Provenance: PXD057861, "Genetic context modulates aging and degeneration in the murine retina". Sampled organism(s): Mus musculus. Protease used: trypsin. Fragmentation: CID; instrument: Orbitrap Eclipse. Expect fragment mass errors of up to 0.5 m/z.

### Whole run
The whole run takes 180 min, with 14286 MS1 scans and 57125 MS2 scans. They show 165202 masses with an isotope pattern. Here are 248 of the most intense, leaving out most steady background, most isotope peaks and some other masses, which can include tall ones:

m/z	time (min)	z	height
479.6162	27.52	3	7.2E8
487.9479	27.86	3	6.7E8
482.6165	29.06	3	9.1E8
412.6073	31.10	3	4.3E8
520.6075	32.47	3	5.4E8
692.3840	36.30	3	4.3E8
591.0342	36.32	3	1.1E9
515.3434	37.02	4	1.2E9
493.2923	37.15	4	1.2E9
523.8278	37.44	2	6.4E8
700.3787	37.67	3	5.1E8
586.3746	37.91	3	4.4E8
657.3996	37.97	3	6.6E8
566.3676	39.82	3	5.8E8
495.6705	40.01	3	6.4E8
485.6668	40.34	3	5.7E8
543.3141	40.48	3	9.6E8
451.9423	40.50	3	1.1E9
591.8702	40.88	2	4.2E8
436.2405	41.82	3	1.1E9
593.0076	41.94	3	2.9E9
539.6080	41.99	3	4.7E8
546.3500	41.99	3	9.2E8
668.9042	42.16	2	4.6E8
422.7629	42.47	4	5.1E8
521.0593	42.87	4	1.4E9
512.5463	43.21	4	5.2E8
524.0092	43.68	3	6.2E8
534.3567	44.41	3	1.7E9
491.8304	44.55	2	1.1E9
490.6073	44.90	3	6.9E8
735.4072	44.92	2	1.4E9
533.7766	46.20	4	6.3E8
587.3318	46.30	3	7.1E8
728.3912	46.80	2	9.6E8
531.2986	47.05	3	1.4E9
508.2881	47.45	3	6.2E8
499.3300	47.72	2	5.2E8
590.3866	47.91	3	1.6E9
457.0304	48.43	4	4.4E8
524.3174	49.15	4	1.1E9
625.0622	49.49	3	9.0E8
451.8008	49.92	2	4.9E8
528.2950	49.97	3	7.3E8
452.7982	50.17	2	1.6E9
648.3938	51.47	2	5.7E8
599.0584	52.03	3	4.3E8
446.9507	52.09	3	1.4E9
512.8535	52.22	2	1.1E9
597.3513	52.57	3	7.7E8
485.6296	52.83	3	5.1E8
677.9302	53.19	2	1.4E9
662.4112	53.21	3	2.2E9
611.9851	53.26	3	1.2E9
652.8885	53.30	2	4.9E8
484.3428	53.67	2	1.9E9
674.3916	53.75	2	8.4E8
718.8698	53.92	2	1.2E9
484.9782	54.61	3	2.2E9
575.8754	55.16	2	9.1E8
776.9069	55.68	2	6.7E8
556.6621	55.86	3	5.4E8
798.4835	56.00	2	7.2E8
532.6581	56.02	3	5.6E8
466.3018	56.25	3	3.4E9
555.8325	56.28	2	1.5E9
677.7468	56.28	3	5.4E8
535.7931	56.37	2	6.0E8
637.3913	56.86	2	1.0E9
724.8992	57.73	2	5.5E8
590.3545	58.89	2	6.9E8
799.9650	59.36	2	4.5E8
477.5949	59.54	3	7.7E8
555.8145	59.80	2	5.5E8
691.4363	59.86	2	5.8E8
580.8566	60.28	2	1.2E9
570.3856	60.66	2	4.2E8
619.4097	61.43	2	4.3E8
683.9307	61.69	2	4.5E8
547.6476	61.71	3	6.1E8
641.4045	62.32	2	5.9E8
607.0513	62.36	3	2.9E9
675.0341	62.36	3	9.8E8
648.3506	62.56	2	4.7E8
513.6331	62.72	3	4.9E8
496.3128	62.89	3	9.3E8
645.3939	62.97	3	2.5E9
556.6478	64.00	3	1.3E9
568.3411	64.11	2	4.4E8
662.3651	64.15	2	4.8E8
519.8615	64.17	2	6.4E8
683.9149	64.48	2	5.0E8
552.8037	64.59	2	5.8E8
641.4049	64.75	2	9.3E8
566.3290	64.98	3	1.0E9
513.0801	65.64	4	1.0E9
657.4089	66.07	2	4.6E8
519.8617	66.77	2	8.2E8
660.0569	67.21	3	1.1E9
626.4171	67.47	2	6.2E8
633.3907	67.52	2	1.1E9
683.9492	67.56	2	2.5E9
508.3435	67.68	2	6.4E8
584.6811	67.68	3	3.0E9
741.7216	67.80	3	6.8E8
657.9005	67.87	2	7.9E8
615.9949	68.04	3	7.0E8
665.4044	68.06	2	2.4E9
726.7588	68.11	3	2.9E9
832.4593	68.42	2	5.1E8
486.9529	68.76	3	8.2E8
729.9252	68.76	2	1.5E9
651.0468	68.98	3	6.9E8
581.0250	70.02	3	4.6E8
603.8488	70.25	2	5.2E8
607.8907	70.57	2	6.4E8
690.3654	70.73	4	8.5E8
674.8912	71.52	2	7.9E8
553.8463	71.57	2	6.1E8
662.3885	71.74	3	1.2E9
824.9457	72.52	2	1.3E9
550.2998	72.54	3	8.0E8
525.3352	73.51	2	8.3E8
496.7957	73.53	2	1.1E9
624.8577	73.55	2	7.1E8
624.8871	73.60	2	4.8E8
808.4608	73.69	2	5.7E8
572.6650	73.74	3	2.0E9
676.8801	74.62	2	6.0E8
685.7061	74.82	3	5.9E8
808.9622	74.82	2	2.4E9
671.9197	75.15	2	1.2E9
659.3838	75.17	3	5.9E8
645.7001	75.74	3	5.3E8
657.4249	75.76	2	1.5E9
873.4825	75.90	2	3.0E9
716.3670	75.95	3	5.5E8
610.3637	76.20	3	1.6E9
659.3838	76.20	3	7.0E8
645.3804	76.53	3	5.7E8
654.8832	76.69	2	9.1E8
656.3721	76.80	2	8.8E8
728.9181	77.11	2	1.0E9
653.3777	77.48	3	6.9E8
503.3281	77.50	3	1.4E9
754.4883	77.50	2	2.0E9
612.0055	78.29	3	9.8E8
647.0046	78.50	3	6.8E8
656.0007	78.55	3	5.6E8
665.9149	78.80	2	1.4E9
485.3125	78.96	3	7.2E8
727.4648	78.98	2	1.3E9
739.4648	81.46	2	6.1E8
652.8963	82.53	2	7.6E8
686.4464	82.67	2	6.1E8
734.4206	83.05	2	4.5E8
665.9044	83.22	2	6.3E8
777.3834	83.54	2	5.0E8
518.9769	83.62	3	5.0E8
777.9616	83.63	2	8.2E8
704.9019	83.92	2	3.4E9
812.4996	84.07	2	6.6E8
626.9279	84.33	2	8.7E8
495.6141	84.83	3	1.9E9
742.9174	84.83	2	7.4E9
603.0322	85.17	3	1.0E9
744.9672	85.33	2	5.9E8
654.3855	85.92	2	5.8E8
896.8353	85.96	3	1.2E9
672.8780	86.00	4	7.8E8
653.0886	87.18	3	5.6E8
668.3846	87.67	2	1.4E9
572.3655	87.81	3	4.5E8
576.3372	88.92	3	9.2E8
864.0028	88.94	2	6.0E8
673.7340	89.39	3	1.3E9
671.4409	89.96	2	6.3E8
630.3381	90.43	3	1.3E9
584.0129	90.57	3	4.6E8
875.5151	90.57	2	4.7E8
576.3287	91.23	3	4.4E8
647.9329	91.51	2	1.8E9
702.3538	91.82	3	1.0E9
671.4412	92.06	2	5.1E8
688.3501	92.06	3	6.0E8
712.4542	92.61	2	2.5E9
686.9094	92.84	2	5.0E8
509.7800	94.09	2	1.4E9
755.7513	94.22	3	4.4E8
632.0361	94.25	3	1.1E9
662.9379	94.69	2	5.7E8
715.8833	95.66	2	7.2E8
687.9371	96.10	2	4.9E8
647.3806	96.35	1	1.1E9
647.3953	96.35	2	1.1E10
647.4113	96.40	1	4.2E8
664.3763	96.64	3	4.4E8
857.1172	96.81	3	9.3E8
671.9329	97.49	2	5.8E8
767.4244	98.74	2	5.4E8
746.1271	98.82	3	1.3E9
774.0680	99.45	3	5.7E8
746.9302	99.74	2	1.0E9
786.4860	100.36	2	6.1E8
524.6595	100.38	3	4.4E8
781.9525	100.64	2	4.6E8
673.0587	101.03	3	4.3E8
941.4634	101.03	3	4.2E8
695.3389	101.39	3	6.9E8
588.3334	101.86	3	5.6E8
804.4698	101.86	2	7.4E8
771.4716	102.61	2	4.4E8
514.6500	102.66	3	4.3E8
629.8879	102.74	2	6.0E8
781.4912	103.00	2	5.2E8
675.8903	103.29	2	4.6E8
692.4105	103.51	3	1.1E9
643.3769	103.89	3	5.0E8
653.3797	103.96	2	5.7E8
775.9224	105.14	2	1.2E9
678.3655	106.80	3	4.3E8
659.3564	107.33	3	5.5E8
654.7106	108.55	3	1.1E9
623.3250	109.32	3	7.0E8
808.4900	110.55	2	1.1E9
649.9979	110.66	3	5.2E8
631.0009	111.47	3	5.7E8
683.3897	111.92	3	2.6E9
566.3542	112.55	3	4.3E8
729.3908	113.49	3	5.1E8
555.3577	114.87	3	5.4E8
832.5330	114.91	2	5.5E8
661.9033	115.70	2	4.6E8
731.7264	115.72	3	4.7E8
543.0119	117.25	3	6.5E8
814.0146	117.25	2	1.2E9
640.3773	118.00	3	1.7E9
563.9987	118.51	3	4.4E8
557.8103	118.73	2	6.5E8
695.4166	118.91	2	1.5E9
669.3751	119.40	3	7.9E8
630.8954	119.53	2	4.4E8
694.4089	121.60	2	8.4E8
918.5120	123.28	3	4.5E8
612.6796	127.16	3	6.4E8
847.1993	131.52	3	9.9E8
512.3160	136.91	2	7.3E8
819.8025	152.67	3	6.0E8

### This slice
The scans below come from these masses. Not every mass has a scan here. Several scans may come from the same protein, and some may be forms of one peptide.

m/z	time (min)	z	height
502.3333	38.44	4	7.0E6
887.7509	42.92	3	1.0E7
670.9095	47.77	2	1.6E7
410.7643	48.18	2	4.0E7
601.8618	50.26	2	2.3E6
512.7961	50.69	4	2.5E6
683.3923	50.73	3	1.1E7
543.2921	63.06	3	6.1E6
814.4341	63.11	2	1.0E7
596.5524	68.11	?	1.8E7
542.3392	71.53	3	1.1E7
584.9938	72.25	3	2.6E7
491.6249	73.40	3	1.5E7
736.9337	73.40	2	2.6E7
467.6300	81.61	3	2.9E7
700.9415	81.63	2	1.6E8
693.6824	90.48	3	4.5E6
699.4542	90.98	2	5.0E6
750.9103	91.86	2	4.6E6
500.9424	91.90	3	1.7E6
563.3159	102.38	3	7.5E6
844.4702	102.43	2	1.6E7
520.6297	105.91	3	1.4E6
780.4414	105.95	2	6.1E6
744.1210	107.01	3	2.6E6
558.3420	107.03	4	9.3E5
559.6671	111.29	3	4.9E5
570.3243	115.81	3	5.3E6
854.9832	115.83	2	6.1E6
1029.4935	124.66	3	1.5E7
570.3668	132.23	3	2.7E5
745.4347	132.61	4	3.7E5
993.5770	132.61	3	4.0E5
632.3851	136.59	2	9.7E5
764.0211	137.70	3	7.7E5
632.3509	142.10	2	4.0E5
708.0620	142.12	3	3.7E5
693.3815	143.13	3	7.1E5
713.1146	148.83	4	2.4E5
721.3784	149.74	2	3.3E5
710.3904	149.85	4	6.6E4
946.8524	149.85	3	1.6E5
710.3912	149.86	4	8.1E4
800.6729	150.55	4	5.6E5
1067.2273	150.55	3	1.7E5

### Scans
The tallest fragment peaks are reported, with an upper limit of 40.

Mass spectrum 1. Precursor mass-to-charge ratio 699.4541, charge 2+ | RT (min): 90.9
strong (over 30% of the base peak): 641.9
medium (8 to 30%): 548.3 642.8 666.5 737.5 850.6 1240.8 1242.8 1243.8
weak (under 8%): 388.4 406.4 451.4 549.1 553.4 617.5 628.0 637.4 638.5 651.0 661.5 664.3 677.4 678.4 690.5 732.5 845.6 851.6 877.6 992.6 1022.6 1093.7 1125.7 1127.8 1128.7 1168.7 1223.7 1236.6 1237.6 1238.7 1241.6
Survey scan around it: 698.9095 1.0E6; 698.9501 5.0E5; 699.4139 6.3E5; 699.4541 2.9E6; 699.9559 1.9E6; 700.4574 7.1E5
Explained peaks:
850.6 → b5
548.3 → y2
737.5 → b4
992.6 → y6
661.5 → y3
553.4 → b2
690.5 → precursor-H2O 2+
406.4 → b1
845.6 → y5
451.4 → y1
851.6 → b5 isotope
Rank 1: [TMTpro]-TFALLPK[TMTpro]
Certainty: 0.90
Other possibilities: [TMTpro]-TFLALPK[TMTpro] [0.10]
Two adjacent residues could be the other way round.

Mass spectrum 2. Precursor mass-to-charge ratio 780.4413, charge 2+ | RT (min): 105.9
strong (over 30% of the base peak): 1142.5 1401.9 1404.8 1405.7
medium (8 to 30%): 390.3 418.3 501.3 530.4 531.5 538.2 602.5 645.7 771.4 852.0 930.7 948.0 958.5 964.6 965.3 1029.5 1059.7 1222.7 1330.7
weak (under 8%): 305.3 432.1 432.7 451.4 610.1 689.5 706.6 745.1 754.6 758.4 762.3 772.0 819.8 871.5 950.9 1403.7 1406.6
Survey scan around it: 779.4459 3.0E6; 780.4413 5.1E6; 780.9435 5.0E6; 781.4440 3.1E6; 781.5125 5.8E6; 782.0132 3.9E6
Explained peaks:
1142.5 → y9
418.3 → b1
1059.7 → b7
1029.5 → y8
531.5 → b2
958.5 → y7
602.5 → b3
501.3 → y3
390.3 → a1
771.4 → precursor-H2O 2+
1222.7 → b8
930.7 → b6
758.4 → y5
871.5 → y6
689.5 → b4
Rank 1: [TMTpro]-ILASLQEYYR
Certainty: 0.99

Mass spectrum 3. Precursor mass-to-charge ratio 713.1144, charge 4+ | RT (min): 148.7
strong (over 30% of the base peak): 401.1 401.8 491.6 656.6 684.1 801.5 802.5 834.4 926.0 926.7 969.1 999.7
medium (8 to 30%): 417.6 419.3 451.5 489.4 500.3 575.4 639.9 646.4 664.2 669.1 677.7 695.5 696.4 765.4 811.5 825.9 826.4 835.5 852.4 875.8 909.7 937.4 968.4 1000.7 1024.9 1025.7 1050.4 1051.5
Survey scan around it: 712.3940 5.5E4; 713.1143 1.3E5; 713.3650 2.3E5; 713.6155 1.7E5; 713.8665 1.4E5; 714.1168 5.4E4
Explained peaks:
926.0 → y16 2+
801.5 → y7
802.5 → y7 isotope
999.7 → b6 or y17 2+
401.1 → y3-H2O or y7 2+
834.4 → b5-H2O
875.8 → b12 2+
968.4 → b14 2+
419.3 → y3
500.3 → y4-H2O or b6 2+
835.5 → b5-H2O isotope
852.4 → b5
1024.9 → b15 2+
575.4 → y5
489.4 → b2
825.9 → b11 2+
765.4 → b4
Rank 1: [TMTpro]-ALFESFPEDFYVEGLPEGVPFR
Certainty: 0.90

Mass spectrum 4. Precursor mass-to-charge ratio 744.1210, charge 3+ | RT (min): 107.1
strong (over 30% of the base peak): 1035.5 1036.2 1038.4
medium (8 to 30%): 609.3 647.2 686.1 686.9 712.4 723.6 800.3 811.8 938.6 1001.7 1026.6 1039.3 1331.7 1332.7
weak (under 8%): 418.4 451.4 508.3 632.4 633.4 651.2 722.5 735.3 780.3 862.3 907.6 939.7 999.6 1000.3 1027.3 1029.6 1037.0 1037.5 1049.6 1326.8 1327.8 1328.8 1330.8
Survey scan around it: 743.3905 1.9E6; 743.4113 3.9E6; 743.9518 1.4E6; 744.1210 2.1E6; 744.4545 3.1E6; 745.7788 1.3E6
Explained peaks:
811.8 → b9 2+
647.2 → b6 2+
800.3 → y9 2+
938.6 → y6
686.1 → y7 2+
609.3 → y3
862.3 → b10 2+
722.5 → y4
632.4 → b3
451.4 → y1
939.7 → y6 isotope
508.3 → y2
418.4 → b1
Rank 1: [TMTpro]-LVDDLK[TMTpro]SELTGK[TMTpro]
Certainty: 0.99

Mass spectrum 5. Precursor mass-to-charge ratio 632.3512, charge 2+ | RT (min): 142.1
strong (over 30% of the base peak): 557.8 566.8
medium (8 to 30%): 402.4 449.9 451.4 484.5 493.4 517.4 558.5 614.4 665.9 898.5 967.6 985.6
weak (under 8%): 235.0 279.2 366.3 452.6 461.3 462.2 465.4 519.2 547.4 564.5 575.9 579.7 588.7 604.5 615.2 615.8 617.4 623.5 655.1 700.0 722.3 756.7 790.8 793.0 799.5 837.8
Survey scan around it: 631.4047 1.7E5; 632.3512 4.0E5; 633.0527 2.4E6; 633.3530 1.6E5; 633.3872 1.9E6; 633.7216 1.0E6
Explained peaks:
898.5 → b5
967.6 → b6-H2O
985.6 → b6
623.5 → precursor-H2O 2+
366.3 → y3
799.5 → b4
279.2 → y2
461.3 → a2
465.4 → y4
Rank 1: [TMTpro]-SPFYVSFL
Certainty: 0.65

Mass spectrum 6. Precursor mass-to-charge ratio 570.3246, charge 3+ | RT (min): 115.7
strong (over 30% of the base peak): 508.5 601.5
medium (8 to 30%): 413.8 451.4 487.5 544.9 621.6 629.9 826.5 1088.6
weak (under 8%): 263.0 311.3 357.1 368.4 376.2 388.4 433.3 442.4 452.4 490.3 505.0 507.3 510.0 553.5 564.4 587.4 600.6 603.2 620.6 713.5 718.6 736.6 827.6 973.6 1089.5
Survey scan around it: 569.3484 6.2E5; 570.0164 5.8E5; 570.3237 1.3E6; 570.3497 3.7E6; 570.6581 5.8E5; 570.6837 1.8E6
Explained peaks:
508.5 → y2
601.5 → b7 2+
629.9 → b8 2+
1088.6 → b6
544.9 → b6 2+
487.5 → b5 2+
451.4 → y1
413.8 → b4 2+
826.5 → b4
621.6 → y3
713.5 → b3
736.6 → y4
311.3 → y3 2+
973.6 → b5
1089.5 → b6 isotope
442.4 → y5 2+
553.5 → b2
452.4 → y1 isotope
827.6 → b4 isotope
Rank 1: [TMTpro]-TFC[Carbamidomethyl]LFDIGK[TMTpro]
Certainty: 0.99

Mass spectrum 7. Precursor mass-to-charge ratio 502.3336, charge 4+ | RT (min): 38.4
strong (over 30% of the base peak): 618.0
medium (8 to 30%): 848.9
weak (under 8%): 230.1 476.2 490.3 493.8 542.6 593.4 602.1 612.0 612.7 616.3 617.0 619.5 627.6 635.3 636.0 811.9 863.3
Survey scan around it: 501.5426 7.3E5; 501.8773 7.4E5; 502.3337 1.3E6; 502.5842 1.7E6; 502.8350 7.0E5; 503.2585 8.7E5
Explained peaks: -
Rank 1: [TMTpro]-K[TMTpro]GETVK[TMTpro]K[TMTpro]
Certainty: 0.90

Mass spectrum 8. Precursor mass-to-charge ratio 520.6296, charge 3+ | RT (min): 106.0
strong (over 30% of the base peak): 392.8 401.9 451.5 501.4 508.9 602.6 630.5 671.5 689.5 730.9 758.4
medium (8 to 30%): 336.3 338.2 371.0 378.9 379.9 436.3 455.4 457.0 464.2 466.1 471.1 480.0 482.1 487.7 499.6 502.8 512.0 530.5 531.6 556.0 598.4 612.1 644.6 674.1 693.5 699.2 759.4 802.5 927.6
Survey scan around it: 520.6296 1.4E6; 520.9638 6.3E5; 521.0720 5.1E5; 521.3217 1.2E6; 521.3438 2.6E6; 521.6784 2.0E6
Same neutral mass as scan 2, at another charge and at about the same time. The peaks in common include scan 2's b3, b4, y3 and y5.
Explained peaks:
758.4 → y5
392.8 → b5-H2O 2+
630.5 → y4
501.4 → y3
671.5 → b4-H2O
401.9 → b5 2+
689.5 → b4
602.6 → b3
612.1 → b8 2+
379.9 → y5 2+
530.5 → b7 2+
802.5 → b5
466.1 → b6 2+
457.0 → b6-H2O 2+
759.4 → y5 isotope
480.0 → y7 2+
338.2 → y2
436.3 → y6 2+
693.5 → b9 2+
Rank 1: [TMTpro]-ILASLQEYYR
Certainty: 0.99

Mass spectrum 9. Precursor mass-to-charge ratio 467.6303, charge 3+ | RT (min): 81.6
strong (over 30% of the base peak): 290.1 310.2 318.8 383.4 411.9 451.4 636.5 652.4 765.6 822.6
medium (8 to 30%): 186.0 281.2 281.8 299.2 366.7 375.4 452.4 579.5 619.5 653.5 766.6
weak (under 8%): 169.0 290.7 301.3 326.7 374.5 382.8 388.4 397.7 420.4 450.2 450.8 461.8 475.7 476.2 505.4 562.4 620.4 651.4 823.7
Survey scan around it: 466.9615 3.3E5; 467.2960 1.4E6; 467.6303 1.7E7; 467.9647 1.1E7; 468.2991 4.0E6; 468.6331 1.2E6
Explained peaks:
451.4 → y1
652.4 → b3
411.9 → b5 2+
383.4 → b4 2+
765.6 → b4
318.8 → y3 2+
636.5 → y3
822.6 → b5
375.4 → y4 2+
579.5 → y2
653.5 → b3 isotope
766.6 → b4 isotope
619.5 → y3-NH3
452.4 → y1 isotope
461.8 → precursor-H2O 3+
562.4 → y2-NH3
823.7 → b5 isotope
374.5 → b4-H2O 2+
620.4 → y3-NH3 isotope
Rank 1: [TMTpro]-SLFLGQK[TMTpro]
Certainty: 0.85

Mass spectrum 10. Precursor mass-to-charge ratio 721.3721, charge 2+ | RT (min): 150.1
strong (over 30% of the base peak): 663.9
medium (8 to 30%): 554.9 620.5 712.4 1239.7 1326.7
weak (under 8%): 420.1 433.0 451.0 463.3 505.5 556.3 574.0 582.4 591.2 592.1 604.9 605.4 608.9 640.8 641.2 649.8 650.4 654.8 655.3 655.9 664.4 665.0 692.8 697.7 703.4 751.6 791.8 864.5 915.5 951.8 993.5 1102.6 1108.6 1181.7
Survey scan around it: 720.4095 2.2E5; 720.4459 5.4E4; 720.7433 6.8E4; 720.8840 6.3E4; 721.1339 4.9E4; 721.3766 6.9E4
Explained peaks:
620.5 → b2-H2O
712.4 → precursor-H2O 2+
1326.7 → b8
1239.7 → b7
1108.6 → b6
993.5 → b5
864.5 → b4
Rank 1: [TMTpro]-FWIIEDMSP
Certainty: 0.99

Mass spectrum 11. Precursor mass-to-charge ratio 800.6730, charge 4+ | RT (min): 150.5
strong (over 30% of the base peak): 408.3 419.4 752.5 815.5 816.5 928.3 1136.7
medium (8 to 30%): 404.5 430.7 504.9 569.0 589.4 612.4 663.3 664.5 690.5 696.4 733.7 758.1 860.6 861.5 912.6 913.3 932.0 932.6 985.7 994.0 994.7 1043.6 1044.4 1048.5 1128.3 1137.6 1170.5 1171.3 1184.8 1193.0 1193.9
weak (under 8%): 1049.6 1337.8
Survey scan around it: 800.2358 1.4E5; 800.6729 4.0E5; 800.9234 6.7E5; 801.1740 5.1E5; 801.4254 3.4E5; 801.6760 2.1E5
Explained peaks:
815.5 → y7
816.5 → y7 isotope
419.4 → y3
408.3 → y7 2+
1136.7 → b7 or b17 2+
664.5 → b3
569.0 → b7 2+
860.6 → b5
985.7 → y9
932.0 → y16 2+
612.4 → b8 2+
994.0 → b14 2+
912.6 → b13 2+
404.5 → b1
1170.5 → y20 2+
861.5 → b5 isotope
589.4 → y5
1043.6 → b15 2+
1337.8 → b9
Rank 1: [TMTpro]-VPYPVFESNPEFLYVEGLPEGIPFR
Certainty: 0.90

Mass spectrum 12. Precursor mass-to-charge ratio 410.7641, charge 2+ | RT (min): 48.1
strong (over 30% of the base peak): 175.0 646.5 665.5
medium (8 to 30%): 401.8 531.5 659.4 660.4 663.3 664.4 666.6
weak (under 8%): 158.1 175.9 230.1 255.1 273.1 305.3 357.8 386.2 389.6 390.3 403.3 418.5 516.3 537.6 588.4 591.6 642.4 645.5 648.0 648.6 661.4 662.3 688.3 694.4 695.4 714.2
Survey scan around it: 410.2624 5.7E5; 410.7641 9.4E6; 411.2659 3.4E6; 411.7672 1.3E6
Explained peaks: -
Rank 1: no reliable match

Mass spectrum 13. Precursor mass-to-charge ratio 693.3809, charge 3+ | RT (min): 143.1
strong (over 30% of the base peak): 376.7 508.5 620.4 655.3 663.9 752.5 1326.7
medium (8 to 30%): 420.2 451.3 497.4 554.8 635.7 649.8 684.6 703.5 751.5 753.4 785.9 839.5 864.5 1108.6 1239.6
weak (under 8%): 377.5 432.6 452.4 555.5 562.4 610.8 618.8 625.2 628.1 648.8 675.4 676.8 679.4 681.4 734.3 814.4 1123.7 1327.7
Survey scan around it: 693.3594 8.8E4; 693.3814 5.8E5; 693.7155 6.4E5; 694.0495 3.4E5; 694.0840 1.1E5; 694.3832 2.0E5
Relative to scan 10, this peptide measures about 636.39 Da heavier. The peaks in common include scan 10's b4, b6, b7 and b8.
Explained peaks:
663.9 → b8 2+
752.5 → y4
376.7 → y4 2+
1326.7 → b8
508.5 → y2
620.4 → b7 2+
655.3 → y3
420.2 → y5 2+
785.9 → b10 2+
554.8 → b6 2+
451.3 → y1
751.5 → b3
839.5 → y5
864.5 → b4
1108.6 → b6
703.5 → b9-H2O 2+
1239.6 → b7
753.4 → y4 isotope
497.4 → b5 2+
Rank 1: [TMTpro]-FWIIEDMSPFGK[TMTpro]
Certainty: 0.99

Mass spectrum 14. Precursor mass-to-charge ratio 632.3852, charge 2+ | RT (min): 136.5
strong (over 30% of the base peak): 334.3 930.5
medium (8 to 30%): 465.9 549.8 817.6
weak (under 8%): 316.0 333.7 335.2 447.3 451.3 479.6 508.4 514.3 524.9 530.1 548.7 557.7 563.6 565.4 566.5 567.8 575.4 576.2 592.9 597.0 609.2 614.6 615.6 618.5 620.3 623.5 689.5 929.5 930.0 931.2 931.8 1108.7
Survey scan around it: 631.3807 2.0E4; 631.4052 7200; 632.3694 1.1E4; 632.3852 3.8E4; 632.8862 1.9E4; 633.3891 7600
Explained peaks:
930.5 → b6
334.3 → y3
817.6 → b5
447.3 → y4
623.5 → precursor-H2O 2+
689.5 → b4
575.4 → y5
Rank 1: [TMTpro]-LSLAQLPAF
Certainty: 0.99

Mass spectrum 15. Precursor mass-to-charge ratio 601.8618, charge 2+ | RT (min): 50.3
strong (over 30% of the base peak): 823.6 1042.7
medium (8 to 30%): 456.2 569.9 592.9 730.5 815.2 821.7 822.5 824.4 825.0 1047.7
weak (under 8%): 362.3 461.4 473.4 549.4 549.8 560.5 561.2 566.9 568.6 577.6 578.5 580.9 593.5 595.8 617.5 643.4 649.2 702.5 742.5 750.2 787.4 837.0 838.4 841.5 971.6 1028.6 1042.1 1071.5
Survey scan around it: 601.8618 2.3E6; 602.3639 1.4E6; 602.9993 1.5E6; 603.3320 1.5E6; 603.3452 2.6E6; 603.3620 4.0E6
Explained peaks:
730.5 → b5
456.2 → y4-NH3
592.9 → precursor-H2O 2+
560.5 → a3
787.4 → b6
1028.6 → b8
Rank 1: [TMTpro]-VPSAAGLQR
Certainty: 0.40

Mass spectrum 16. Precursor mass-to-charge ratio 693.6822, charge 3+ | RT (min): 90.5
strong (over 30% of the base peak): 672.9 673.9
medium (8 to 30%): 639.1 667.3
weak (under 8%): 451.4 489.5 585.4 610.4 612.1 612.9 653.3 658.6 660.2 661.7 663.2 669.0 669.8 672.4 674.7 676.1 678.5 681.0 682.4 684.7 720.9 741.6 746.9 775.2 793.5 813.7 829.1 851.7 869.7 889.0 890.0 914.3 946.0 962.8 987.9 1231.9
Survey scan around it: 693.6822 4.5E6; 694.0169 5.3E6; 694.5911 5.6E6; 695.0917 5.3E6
Explained peaks: -
Rank 1: unassigned

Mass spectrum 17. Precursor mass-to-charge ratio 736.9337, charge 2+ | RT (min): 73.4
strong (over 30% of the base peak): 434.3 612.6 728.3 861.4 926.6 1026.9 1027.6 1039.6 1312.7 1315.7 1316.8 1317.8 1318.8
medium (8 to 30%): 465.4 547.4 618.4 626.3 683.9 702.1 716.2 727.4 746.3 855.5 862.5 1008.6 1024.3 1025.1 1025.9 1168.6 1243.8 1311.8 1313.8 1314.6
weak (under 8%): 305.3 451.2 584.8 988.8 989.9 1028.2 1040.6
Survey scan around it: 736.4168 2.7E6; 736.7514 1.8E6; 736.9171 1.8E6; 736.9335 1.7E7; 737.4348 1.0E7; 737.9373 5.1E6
Explained peaks:
1039.6 → y6
926.6 → y5
434.3 → b1
728.3 → precursor-H2O 2+
547.4 → b2
727.4 → y3
618.4 → b3
855.5 → y4
451.2 → y1
1040.6 → y6 isotope
Rank 1: [TMTpro]-EIAQEFK[TMTpro]
Certainty: 0.98

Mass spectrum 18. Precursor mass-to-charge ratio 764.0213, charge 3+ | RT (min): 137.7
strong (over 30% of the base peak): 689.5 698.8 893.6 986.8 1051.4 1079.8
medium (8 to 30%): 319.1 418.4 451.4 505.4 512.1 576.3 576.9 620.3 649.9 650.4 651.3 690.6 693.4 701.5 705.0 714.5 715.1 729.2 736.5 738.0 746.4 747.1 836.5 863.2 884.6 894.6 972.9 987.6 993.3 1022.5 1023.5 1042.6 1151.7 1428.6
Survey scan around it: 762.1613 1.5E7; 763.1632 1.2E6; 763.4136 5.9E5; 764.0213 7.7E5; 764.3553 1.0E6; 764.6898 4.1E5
Explained peaks:
1051.4 → b15 2+
986.8 → b14 2+
893.6 → b6 or b13 2+
1079.8 → b16 2+
689.5 → b4
576.3 → b3 or b8 2+
863.2 → y7
714.5 → b10 2+
746.4 → b5
649.9 → b9 2+
418.4 → b1
1022.5 → b7
690.6 → b4 isotope
319.1 → y3
620.3 → y5
505.4 → b2 or y4
1151.7 → b8
1023.5 → b7 isotope
Rank 1: [TMTpro]-LSAIGFEEFEDQDWEGN
Certainty: 0.99

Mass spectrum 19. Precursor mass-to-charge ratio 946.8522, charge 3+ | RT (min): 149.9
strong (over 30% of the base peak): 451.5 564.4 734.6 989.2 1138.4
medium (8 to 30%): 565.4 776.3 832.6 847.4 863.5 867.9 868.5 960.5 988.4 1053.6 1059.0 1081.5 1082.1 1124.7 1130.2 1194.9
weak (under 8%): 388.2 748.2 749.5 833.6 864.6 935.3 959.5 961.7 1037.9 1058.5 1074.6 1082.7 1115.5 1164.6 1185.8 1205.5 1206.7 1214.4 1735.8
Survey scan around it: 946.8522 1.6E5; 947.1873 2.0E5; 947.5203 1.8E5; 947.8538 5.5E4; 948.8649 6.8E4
Explained peaks:
1138.4 → b18 2+
564.4 → y2
451.5 → y1
734.6 → y4
988.4 → b15 2+
1194.9 → b19 2+
832.6 → b12 2+
1081.5 → b17 2+
867.9 → b13 2+
847.4 → b5
863.5 → y5
565.4 → y2 isotope
960.5 → b6
776.3 → b11 2+
959.5 → y6-NH3
864.6 → y5 isotope
1185.8 → b19-H2O 2+
748.2 → b4
1074.6 → b7
1205.5 → b8
Rank 1: [TMTpro]-NEAEVINMSEELAQLEGILK[TMTpro]
Certainty: 0.90

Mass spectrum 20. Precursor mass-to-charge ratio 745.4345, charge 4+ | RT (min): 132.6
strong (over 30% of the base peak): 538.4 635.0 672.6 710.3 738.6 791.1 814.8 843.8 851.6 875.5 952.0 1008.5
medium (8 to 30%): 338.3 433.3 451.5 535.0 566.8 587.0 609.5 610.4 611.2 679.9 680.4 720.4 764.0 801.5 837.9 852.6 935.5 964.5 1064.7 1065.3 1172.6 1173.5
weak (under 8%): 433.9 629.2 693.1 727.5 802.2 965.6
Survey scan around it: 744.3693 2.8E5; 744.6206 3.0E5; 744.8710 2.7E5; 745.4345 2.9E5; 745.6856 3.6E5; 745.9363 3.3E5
Explained peaks:
1008.5 → b14 2+
952.0 → b13 2+
851.6 → y7
538.4 → y4
738.6 → y6
451.5 → y3
609.5 → y5
680.4 → y12-H2O 2+
964.5 → y8
338.3 → y2
1064.7 → b15 2+
433.3 → b1 or y3-H2O
801.5 → b10 2+
720.4 → y6-H2O
852.6 → y7 isotope
610.4 → y5 isotope
965.6 → y8 isotope
Rank 1: [TMTpro]-QK[TMTpro]PGIGLDAINDALLLEASIYR
Certainty: 0.99

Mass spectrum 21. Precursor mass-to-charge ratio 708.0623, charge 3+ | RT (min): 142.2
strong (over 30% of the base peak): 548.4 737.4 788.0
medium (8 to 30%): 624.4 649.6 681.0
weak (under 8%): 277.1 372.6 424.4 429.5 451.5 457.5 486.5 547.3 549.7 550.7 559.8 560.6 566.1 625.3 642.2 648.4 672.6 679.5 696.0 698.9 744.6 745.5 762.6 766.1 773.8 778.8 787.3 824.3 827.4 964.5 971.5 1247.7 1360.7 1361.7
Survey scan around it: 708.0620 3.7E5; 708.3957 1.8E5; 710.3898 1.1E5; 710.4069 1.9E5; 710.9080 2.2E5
Explained peaks:
788.0 → b10 2+
548.4 → y2
737.4 → b9 2+
681.0 → b8 2+
624.4 → b7 2+
649.6 → y3
1247.7 → b7
971.5 → b5
559.8 → b6 2+
762.6 → y4
451.5 → y1
744.6 → y4-H2O
824.3 → b4
827.4 → b11-H2O 2+
1360.7 → b8
745.5 → y4-H2O isotope
1361.7 → b8 isotope
Rank 1: [TMTpro]-NFEEFFEILTPK[TMTpro]
Certainty: 0.99

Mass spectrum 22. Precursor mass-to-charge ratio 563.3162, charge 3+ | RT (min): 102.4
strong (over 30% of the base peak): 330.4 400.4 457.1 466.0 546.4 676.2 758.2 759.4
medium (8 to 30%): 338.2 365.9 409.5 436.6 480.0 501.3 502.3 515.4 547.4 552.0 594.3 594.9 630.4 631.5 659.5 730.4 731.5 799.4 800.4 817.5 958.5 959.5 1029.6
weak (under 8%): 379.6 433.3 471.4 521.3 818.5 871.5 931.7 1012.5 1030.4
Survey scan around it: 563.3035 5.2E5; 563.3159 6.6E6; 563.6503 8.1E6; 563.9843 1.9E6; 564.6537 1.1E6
Relative to scan 2, the neutral mass is about 128.06 Da heavier. The peaks in common include scan 2's y3, y5, y6, y7 and y8. Moved by the same mass: that scan's b1 to 546.4 (b2 here), b2 to 659.5 (b3 here), b3 to 730.4 (b4 here), b4 to 817.5 (b5 here).
Explained peaks:
457.1 → b6-H2O 2+
758.2 → y5
759.4 → y5 isotope
400.4 → b5-H2O 2+
676.2 → b9 2+
330.4 → b3 2+
466.0 → b6 2+
546.4 → b2
630.4 → y4
365.9 → b4 2+
480.0 → y7 2+
409.5 → b5 2+
730.4 → b4
338.2 → y2
817.5 → b5
594.3 → b8 2+
501.3 → y3
958.5 → y7
659.5 → b3
1029.6 → y8
959.5 → y7 isotope
731.5 → b4 isotope
547.4 → b2 isotope
515.4 → y8 2+
436.6 → y6 2+
433.3 → b1
871.5 → y6
379.6 → y5 2+
818.5 → b5 isotope
1012.5 → y8-NH3
Rank 1: [TMTpro]-QILASLQEYYR
Certainty: 0.99

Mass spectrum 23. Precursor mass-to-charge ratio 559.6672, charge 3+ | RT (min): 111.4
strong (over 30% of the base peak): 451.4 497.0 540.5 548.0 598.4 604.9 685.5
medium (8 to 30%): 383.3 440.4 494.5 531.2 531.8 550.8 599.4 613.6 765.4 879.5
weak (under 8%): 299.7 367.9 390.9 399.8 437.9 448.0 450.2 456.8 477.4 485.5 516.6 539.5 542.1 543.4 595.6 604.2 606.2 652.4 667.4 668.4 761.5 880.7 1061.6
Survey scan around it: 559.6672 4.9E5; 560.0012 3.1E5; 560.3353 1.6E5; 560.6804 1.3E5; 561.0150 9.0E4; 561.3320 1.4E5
Explained peaks:
540.5 → b7 2+
451.4 → y1
497.0 → b6 2+
598.4 → y2
685.5 → y3
440.4 → b5 2+
613.6 → y8 2+
879.5 → b5
531.2 → b7-H2O 2+
599.4 → y2 isotope
383.3 → b4 2+
765.4 → b4
399.8 → y4 2+
667.4 → y3-H2O
1061.6 → b7-H2O
652.4 → b3
880.7 → b5 isotope
299.7 → y2 2+
390.9 → y4-H2O 2+
456.8 → y5 2+
Rank 1: [TMTpro]-FEALNLSFK[TMTpro]
Certainty: 0.99

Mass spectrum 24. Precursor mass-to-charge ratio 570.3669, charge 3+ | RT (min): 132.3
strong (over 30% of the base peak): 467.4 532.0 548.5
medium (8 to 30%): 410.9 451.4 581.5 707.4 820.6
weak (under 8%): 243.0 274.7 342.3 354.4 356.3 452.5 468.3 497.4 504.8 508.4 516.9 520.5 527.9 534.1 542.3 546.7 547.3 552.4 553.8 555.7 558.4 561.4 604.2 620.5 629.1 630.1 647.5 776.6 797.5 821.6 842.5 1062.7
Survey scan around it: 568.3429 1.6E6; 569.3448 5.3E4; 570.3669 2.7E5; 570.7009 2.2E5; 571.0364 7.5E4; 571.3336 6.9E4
Explained peaks:
548.5 → y2
532.0 → b7 2+
467.4 → b6 2+
581.5 → b8 2+
820.6 → b5
410.9 → b5 2+
451.4 → y1
707.4 → b4
647.5 → y3
776.6 → y4
1062.7 → b7
821.6 → b5 isotope
630.1 → b9 2+
452.5 → y1 isotope
Rank 1: [TMTpro]-ALFALLEVPK[TMTpro]
Certainty: 0.99

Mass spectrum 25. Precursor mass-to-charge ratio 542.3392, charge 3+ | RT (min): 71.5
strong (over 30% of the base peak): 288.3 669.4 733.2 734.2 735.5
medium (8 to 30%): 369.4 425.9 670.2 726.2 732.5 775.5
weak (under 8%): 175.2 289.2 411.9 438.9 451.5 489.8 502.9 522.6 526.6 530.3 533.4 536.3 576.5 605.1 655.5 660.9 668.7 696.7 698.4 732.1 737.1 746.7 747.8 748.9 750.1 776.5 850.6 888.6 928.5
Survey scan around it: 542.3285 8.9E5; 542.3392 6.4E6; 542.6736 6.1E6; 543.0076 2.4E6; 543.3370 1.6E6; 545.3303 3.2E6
Explained peaks:
669.4 → b7 2+
288.3 → y2
425.9 → b2 2+
726.2 → b8 2+
775.5 → y7
369.4 → b1 2+
605.1 → b6 2+
502.9 → b4 2+
175.2 → y1
888.6 → y8
576.5 → b5 2+
776.5 → y7 isotope
Rank 1: [TMTpro]-K[TMTpro]LPGFGEIR
Certainty: 0.99

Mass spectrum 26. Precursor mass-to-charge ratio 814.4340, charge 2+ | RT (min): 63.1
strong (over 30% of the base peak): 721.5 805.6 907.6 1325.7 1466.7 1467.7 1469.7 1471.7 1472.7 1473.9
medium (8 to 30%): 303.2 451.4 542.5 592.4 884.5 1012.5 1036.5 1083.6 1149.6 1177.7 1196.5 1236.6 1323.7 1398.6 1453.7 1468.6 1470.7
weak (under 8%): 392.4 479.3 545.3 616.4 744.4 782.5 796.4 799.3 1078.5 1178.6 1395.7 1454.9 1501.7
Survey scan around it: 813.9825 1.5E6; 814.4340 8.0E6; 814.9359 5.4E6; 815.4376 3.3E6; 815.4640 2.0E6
Explained peaks:
805.6 → precursor-H2O 2+
721.5 → b4
1325.7 → b9
907.6 → y7
1236.6 → y10
303.2 → y2
1083.6 → b7
1036.5 → y8
1196.5 → b8
1012.5 → b6
884.5 → b5
1149.6 → y9
1453.7 → b10
451.4 → a2
592.4 → b3
744.4 → y6
545.3 → y4
479.3 → b2
616.4 → y5
392.4 → b1
Rank 1: [TMTpro]-SSLEYQALEQR
Certainty: 0.99

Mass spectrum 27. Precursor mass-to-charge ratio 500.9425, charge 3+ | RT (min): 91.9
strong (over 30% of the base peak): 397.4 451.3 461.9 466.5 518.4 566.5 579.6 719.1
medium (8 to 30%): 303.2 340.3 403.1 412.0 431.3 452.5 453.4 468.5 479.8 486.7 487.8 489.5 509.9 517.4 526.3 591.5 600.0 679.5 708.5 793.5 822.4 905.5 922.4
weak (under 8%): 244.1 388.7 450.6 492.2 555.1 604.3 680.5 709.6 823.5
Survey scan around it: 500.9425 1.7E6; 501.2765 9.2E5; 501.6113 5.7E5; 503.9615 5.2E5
Explained peaks:
466.5 → y3
461.9 → b5 2+
579.6 → y4
566.5 → b2
518.4 → b6 2+
397.4 → b4 2+
679.5 → b3
708.5 → y5
822.4 → y6
303.2 → y2
412.0 → y6 2+
922.4 → b5
600.0 → b7 2+
468.5 → y7 2+
793.5 → b4
709.6 → y5 isotope
680.5 → b3 isotope
823.5 → y6 isotope
Rank 1: [TMTpro]-FNLNELYQR
Certainty: 0.99

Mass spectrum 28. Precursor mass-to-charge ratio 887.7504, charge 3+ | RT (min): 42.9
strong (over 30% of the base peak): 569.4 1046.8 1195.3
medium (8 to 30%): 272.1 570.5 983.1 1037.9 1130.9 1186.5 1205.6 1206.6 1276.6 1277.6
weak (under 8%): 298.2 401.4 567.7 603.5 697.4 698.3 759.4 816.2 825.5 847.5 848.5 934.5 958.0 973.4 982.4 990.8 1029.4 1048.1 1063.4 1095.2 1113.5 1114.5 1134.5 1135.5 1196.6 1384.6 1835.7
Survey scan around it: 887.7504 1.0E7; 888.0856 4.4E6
Explained peaks: -
Rank 1: unidentified

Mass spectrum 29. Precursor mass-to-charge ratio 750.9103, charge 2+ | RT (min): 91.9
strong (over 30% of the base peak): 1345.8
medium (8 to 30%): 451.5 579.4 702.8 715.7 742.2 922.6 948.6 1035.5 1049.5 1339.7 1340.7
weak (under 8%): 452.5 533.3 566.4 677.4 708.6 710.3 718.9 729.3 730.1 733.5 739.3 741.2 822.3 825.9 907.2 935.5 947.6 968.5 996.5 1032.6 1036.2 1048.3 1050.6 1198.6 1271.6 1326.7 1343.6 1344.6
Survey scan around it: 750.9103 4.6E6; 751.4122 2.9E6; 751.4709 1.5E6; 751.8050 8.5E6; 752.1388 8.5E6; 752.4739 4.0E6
Same neutral mass as scan 27, in a different charge state and at about the same time. Recurring here: that scan's b2, b5, y4 and y6.
Explained peaks:
742.2 → precursor-H2O 2+
922.6 → b5
1049.5 → y8
579.4 → y4
1035.5 → b6
1326.7 → b8
566.4 → b2
822.3 → y6
1198.6 → b7
935.5 → y7
1032.6 → y8-NH3
1050.6 → y8 isotope
Rank 1: [TMTpro]-FNLNELYQR
Certainty: 0.99

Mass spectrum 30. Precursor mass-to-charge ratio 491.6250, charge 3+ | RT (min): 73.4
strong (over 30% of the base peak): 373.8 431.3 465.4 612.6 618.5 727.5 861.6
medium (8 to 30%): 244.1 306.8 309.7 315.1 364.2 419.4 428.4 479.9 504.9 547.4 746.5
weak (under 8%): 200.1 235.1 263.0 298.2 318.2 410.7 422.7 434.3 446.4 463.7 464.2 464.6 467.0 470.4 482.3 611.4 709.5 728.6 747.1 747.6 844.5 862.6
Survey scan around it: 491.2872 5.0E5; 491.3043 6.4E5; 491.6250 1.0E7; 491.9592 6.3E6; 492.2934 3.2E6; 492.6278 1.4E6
Same neutral mass as scan 17, in a different charge state and at about the same time. Recurring here: that scan's b1, b2, b3 and y3.
Explained peaks:
618.5 → b3
373.8 → b4 2+
727.5 → y3
428.4 → y4 2+
309.7 → b3 2+
547.4 → b2
419.4 → y4-H2O 2+
364.2 → y3 2+
746.5 → b4
709.5 → y3-H2O
434.3 → b1
Rank 1: [TMTpro]-EIAQEFK[TMTpro]
Certainty: 0.95

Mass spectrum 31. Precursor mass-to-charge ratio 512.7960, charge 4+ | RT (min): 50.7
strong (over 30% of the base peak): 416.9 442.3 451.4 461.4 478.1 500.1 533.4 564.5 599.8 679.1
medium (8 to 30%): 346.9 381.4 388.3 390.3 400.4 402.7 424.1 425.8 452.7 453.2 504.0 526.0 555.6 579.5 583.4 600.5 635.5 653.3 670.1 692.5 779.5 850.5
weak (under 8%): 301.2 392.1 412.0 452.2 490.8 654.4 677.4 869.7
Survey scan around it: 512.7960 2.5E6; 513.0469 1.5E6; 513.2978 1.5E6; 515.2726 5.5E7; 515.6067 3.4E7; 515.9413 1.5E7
Explained peaks:
564.5 → y4 2+
416.9 → b5-H2O 2+
461.4 → b6 2+
679.1 → y7 2+
500.1 → y3 2+
451.4 → y1
442.3 → y2 2+
599.8 → y5 2+
425.8 → b5 2+
635.5 → y6 2+
579.5 → b2
526.0 → b7 2+
424.1 → y6 3+
453.2 → y7 3+
583.4 → b8 2+
850.5 → b5
400.4 → y5 3+
692.5 → b3
670.1 → y7-H2O 2+
779.5 → b4
452.2 → y1 isotope
Rank 1: [TMTpro]-NC[Carbamidomethyl]LSAAEDK[TMTpro]K[TMTpro]
Certainty: 0.99

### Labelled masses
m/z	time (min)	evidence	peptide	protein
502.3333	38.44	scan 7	[TMTpro]-K[TMTpro]GETVK[TMTpro]K[TMTpro]	Pcbp3
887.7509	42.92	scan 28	unlabelled	-
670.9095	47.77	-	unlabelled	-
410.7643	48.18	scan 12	unlabelled	-
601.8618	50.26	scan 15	[TMTpro]-VPSAAGLQR (only a guess)	-
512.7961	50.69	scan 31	[TMTpro]-NC[Carbamidomethyl]LSAAEDK[TMTpro]K[TMTpro]	Macroh2a2
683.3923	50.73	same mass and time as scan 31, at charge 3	[TMTpro]-NC[Carbamidomethyl]LSAAEDK[TMTpro]K[TMTpro]	Macroh2a2
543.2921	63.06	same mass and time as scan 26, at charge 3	[TMTpro]-SSLEYQALEQR	Impg1
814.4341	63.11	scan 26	[TMTpro]-SSLEYQALEQR	Impg1
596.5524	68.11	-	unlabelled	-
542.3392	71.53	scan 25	[TMTpro]-K[TMTpro]LPGFGEIR	Impg1
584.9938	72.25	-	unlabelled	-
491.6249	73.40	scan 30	[TMTpro]-EIAQEFK[TMTpro]	Anxa5
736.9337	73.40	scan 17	[TMTpro]-EIAQEFK[TMTpro]	Anxa5
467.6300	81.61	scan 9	[TMTpro]-SLFLGQK[TMTpro]	-
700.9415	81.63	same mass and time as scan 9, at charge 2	[TMTpro]-SLFLGQK[TMTpro]	-
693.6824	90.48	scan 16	unlabelled	-
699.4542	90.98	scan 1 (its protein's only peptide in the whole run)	[TMTpro]-TFALLPK[TMTpro]	Prrg1 (rests on one peptide)
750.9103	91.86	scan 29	[TMTpro]-FNLNELYQR	Tmx2
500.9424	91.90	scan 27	[TMTpro]-FNLNELYQR	Tmx2
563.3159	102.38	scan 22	[TMTpro]-QILASLQEYYR	Impg1
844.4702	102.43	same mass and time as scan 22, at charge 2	[TMTpro]-QILASLQEYYR	Impg1
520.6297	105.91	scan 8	[TMTpro]-ILASLQEYYR	Impg1
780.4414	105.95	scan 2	[TMTpro]-ILASLQEYYR	Impg1
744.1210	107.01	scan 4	[TMTpro]-LVDDLK[TMTpro]SELTGK[TMTpro]	Anxa5
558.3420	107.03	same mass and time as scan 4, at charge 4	[TMTpro]-LVDDLK[TMTpro]SELTGK[TMTpro]	Anxa5
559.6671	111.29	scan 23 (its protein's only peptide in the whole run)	[TMTpro]-FEALNLSFK[TMTpro]	Pou2f1 (or a close relative) (rests on one peptide)
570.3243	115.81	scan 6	[TMTpro]-TFC[Carbamidomethyl]LFDIGK[TMTpro]	Impg1
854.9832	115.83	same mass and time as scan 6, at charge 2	[TMTpro]-TFC[Carbamidomethyl]LFDIGK[TMTpro]	Impg1
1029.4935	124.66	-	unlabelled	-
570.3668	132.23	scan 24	[TMTpro]-ALFALLEVPK[TMTpro]	Fryl
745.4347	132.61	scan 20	[TMTpro]-QK[TMTpro]PGIGLDAINDALLLEASIYR	Fdps
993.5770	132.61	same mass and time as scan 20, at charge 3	[TMTpro]-QK[TMTpro]PGIGLDAINDALLLEASIYR	Fdps
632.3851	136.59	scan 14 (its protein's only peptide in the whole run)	[TMTpro]-LSLAQLPAF	Leng8 (rests on one peptide)
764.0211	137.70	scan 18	[TMTpro]-LSAIGFEEFEDQDWEGN	Impg1
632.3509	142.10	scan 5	[TMTpro]-SPFYVSFL (uncertain)	Slc25a22, if the peptide is right
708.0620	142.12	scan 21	[TMTpro]-NFEEFFEILTPK[TMTpro]	Gucy1a1
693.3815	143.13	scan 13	[TMTpro]-FWIIEDMSPFGK[TMTpro]	Casz1
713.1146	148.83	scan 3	[TMTpro]-ALFESFPEDFYVEGLPEGVPFR	Gtf2i
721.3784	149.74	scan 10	[TMTpro]-FWIIEDMSP	Casz1
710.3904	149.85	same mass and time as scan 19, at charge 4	[TMTpro]-NEAEVINMSEELAQLEGILK[TMTpro]	Fryl
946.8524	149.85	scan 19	[TMTpro]-NEAEVINMSEELAQLEGILK[TMTpro]	Fryl
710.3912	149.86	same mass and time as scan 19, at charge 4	[TMTpro]-NEAEVINMSEELAQLEGILK[TMTpro]	Fryl
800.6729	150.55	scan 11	[TMTpro]-VPYPVFESNPEFLYVEGLPEGIPFR	Gtf2i
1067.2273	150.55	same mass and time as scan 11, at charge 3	[TMTpro]-VPYPVFESNPEFLYVEGLPEGIPFR	Gtf2i

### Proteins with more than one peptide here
- Scans 2, 6, 8, 18, 22, 25 and 26: 6 peptides of Interphotoreceptor matrix proteoglycan 1 (Impg1, Q8R1W8). These scans cover residues 87-97, 133-141, 279-287, 598-608 and 782-798 of its 798 residues.
- Scans 3 and 11: 2 peptides of General transcription factor II-I (Gtf2i, Q9ESZ8). These scans cover residues 595-619 and 760-781 of its 998 residues.
- Scans 4, 17 and 30: 2 peptides of Annexin A5 (Anxa5, P48036). These scans cover residues 50-56 and 63-74 of its 319 residues.
- Scans 10 and 13: 2 peptides of Zinc finger protein castor homolog 1 (Casz1, Q9CWL2). These scans cover residues 1403-1414 of its 1761 residues.
- Scans 19 and 24: 2 peptides of FRY like transcription coactivator (Fryl, F8VQ05). These scans cover residues 715-724 and 2855-2874 of its 3007 residues.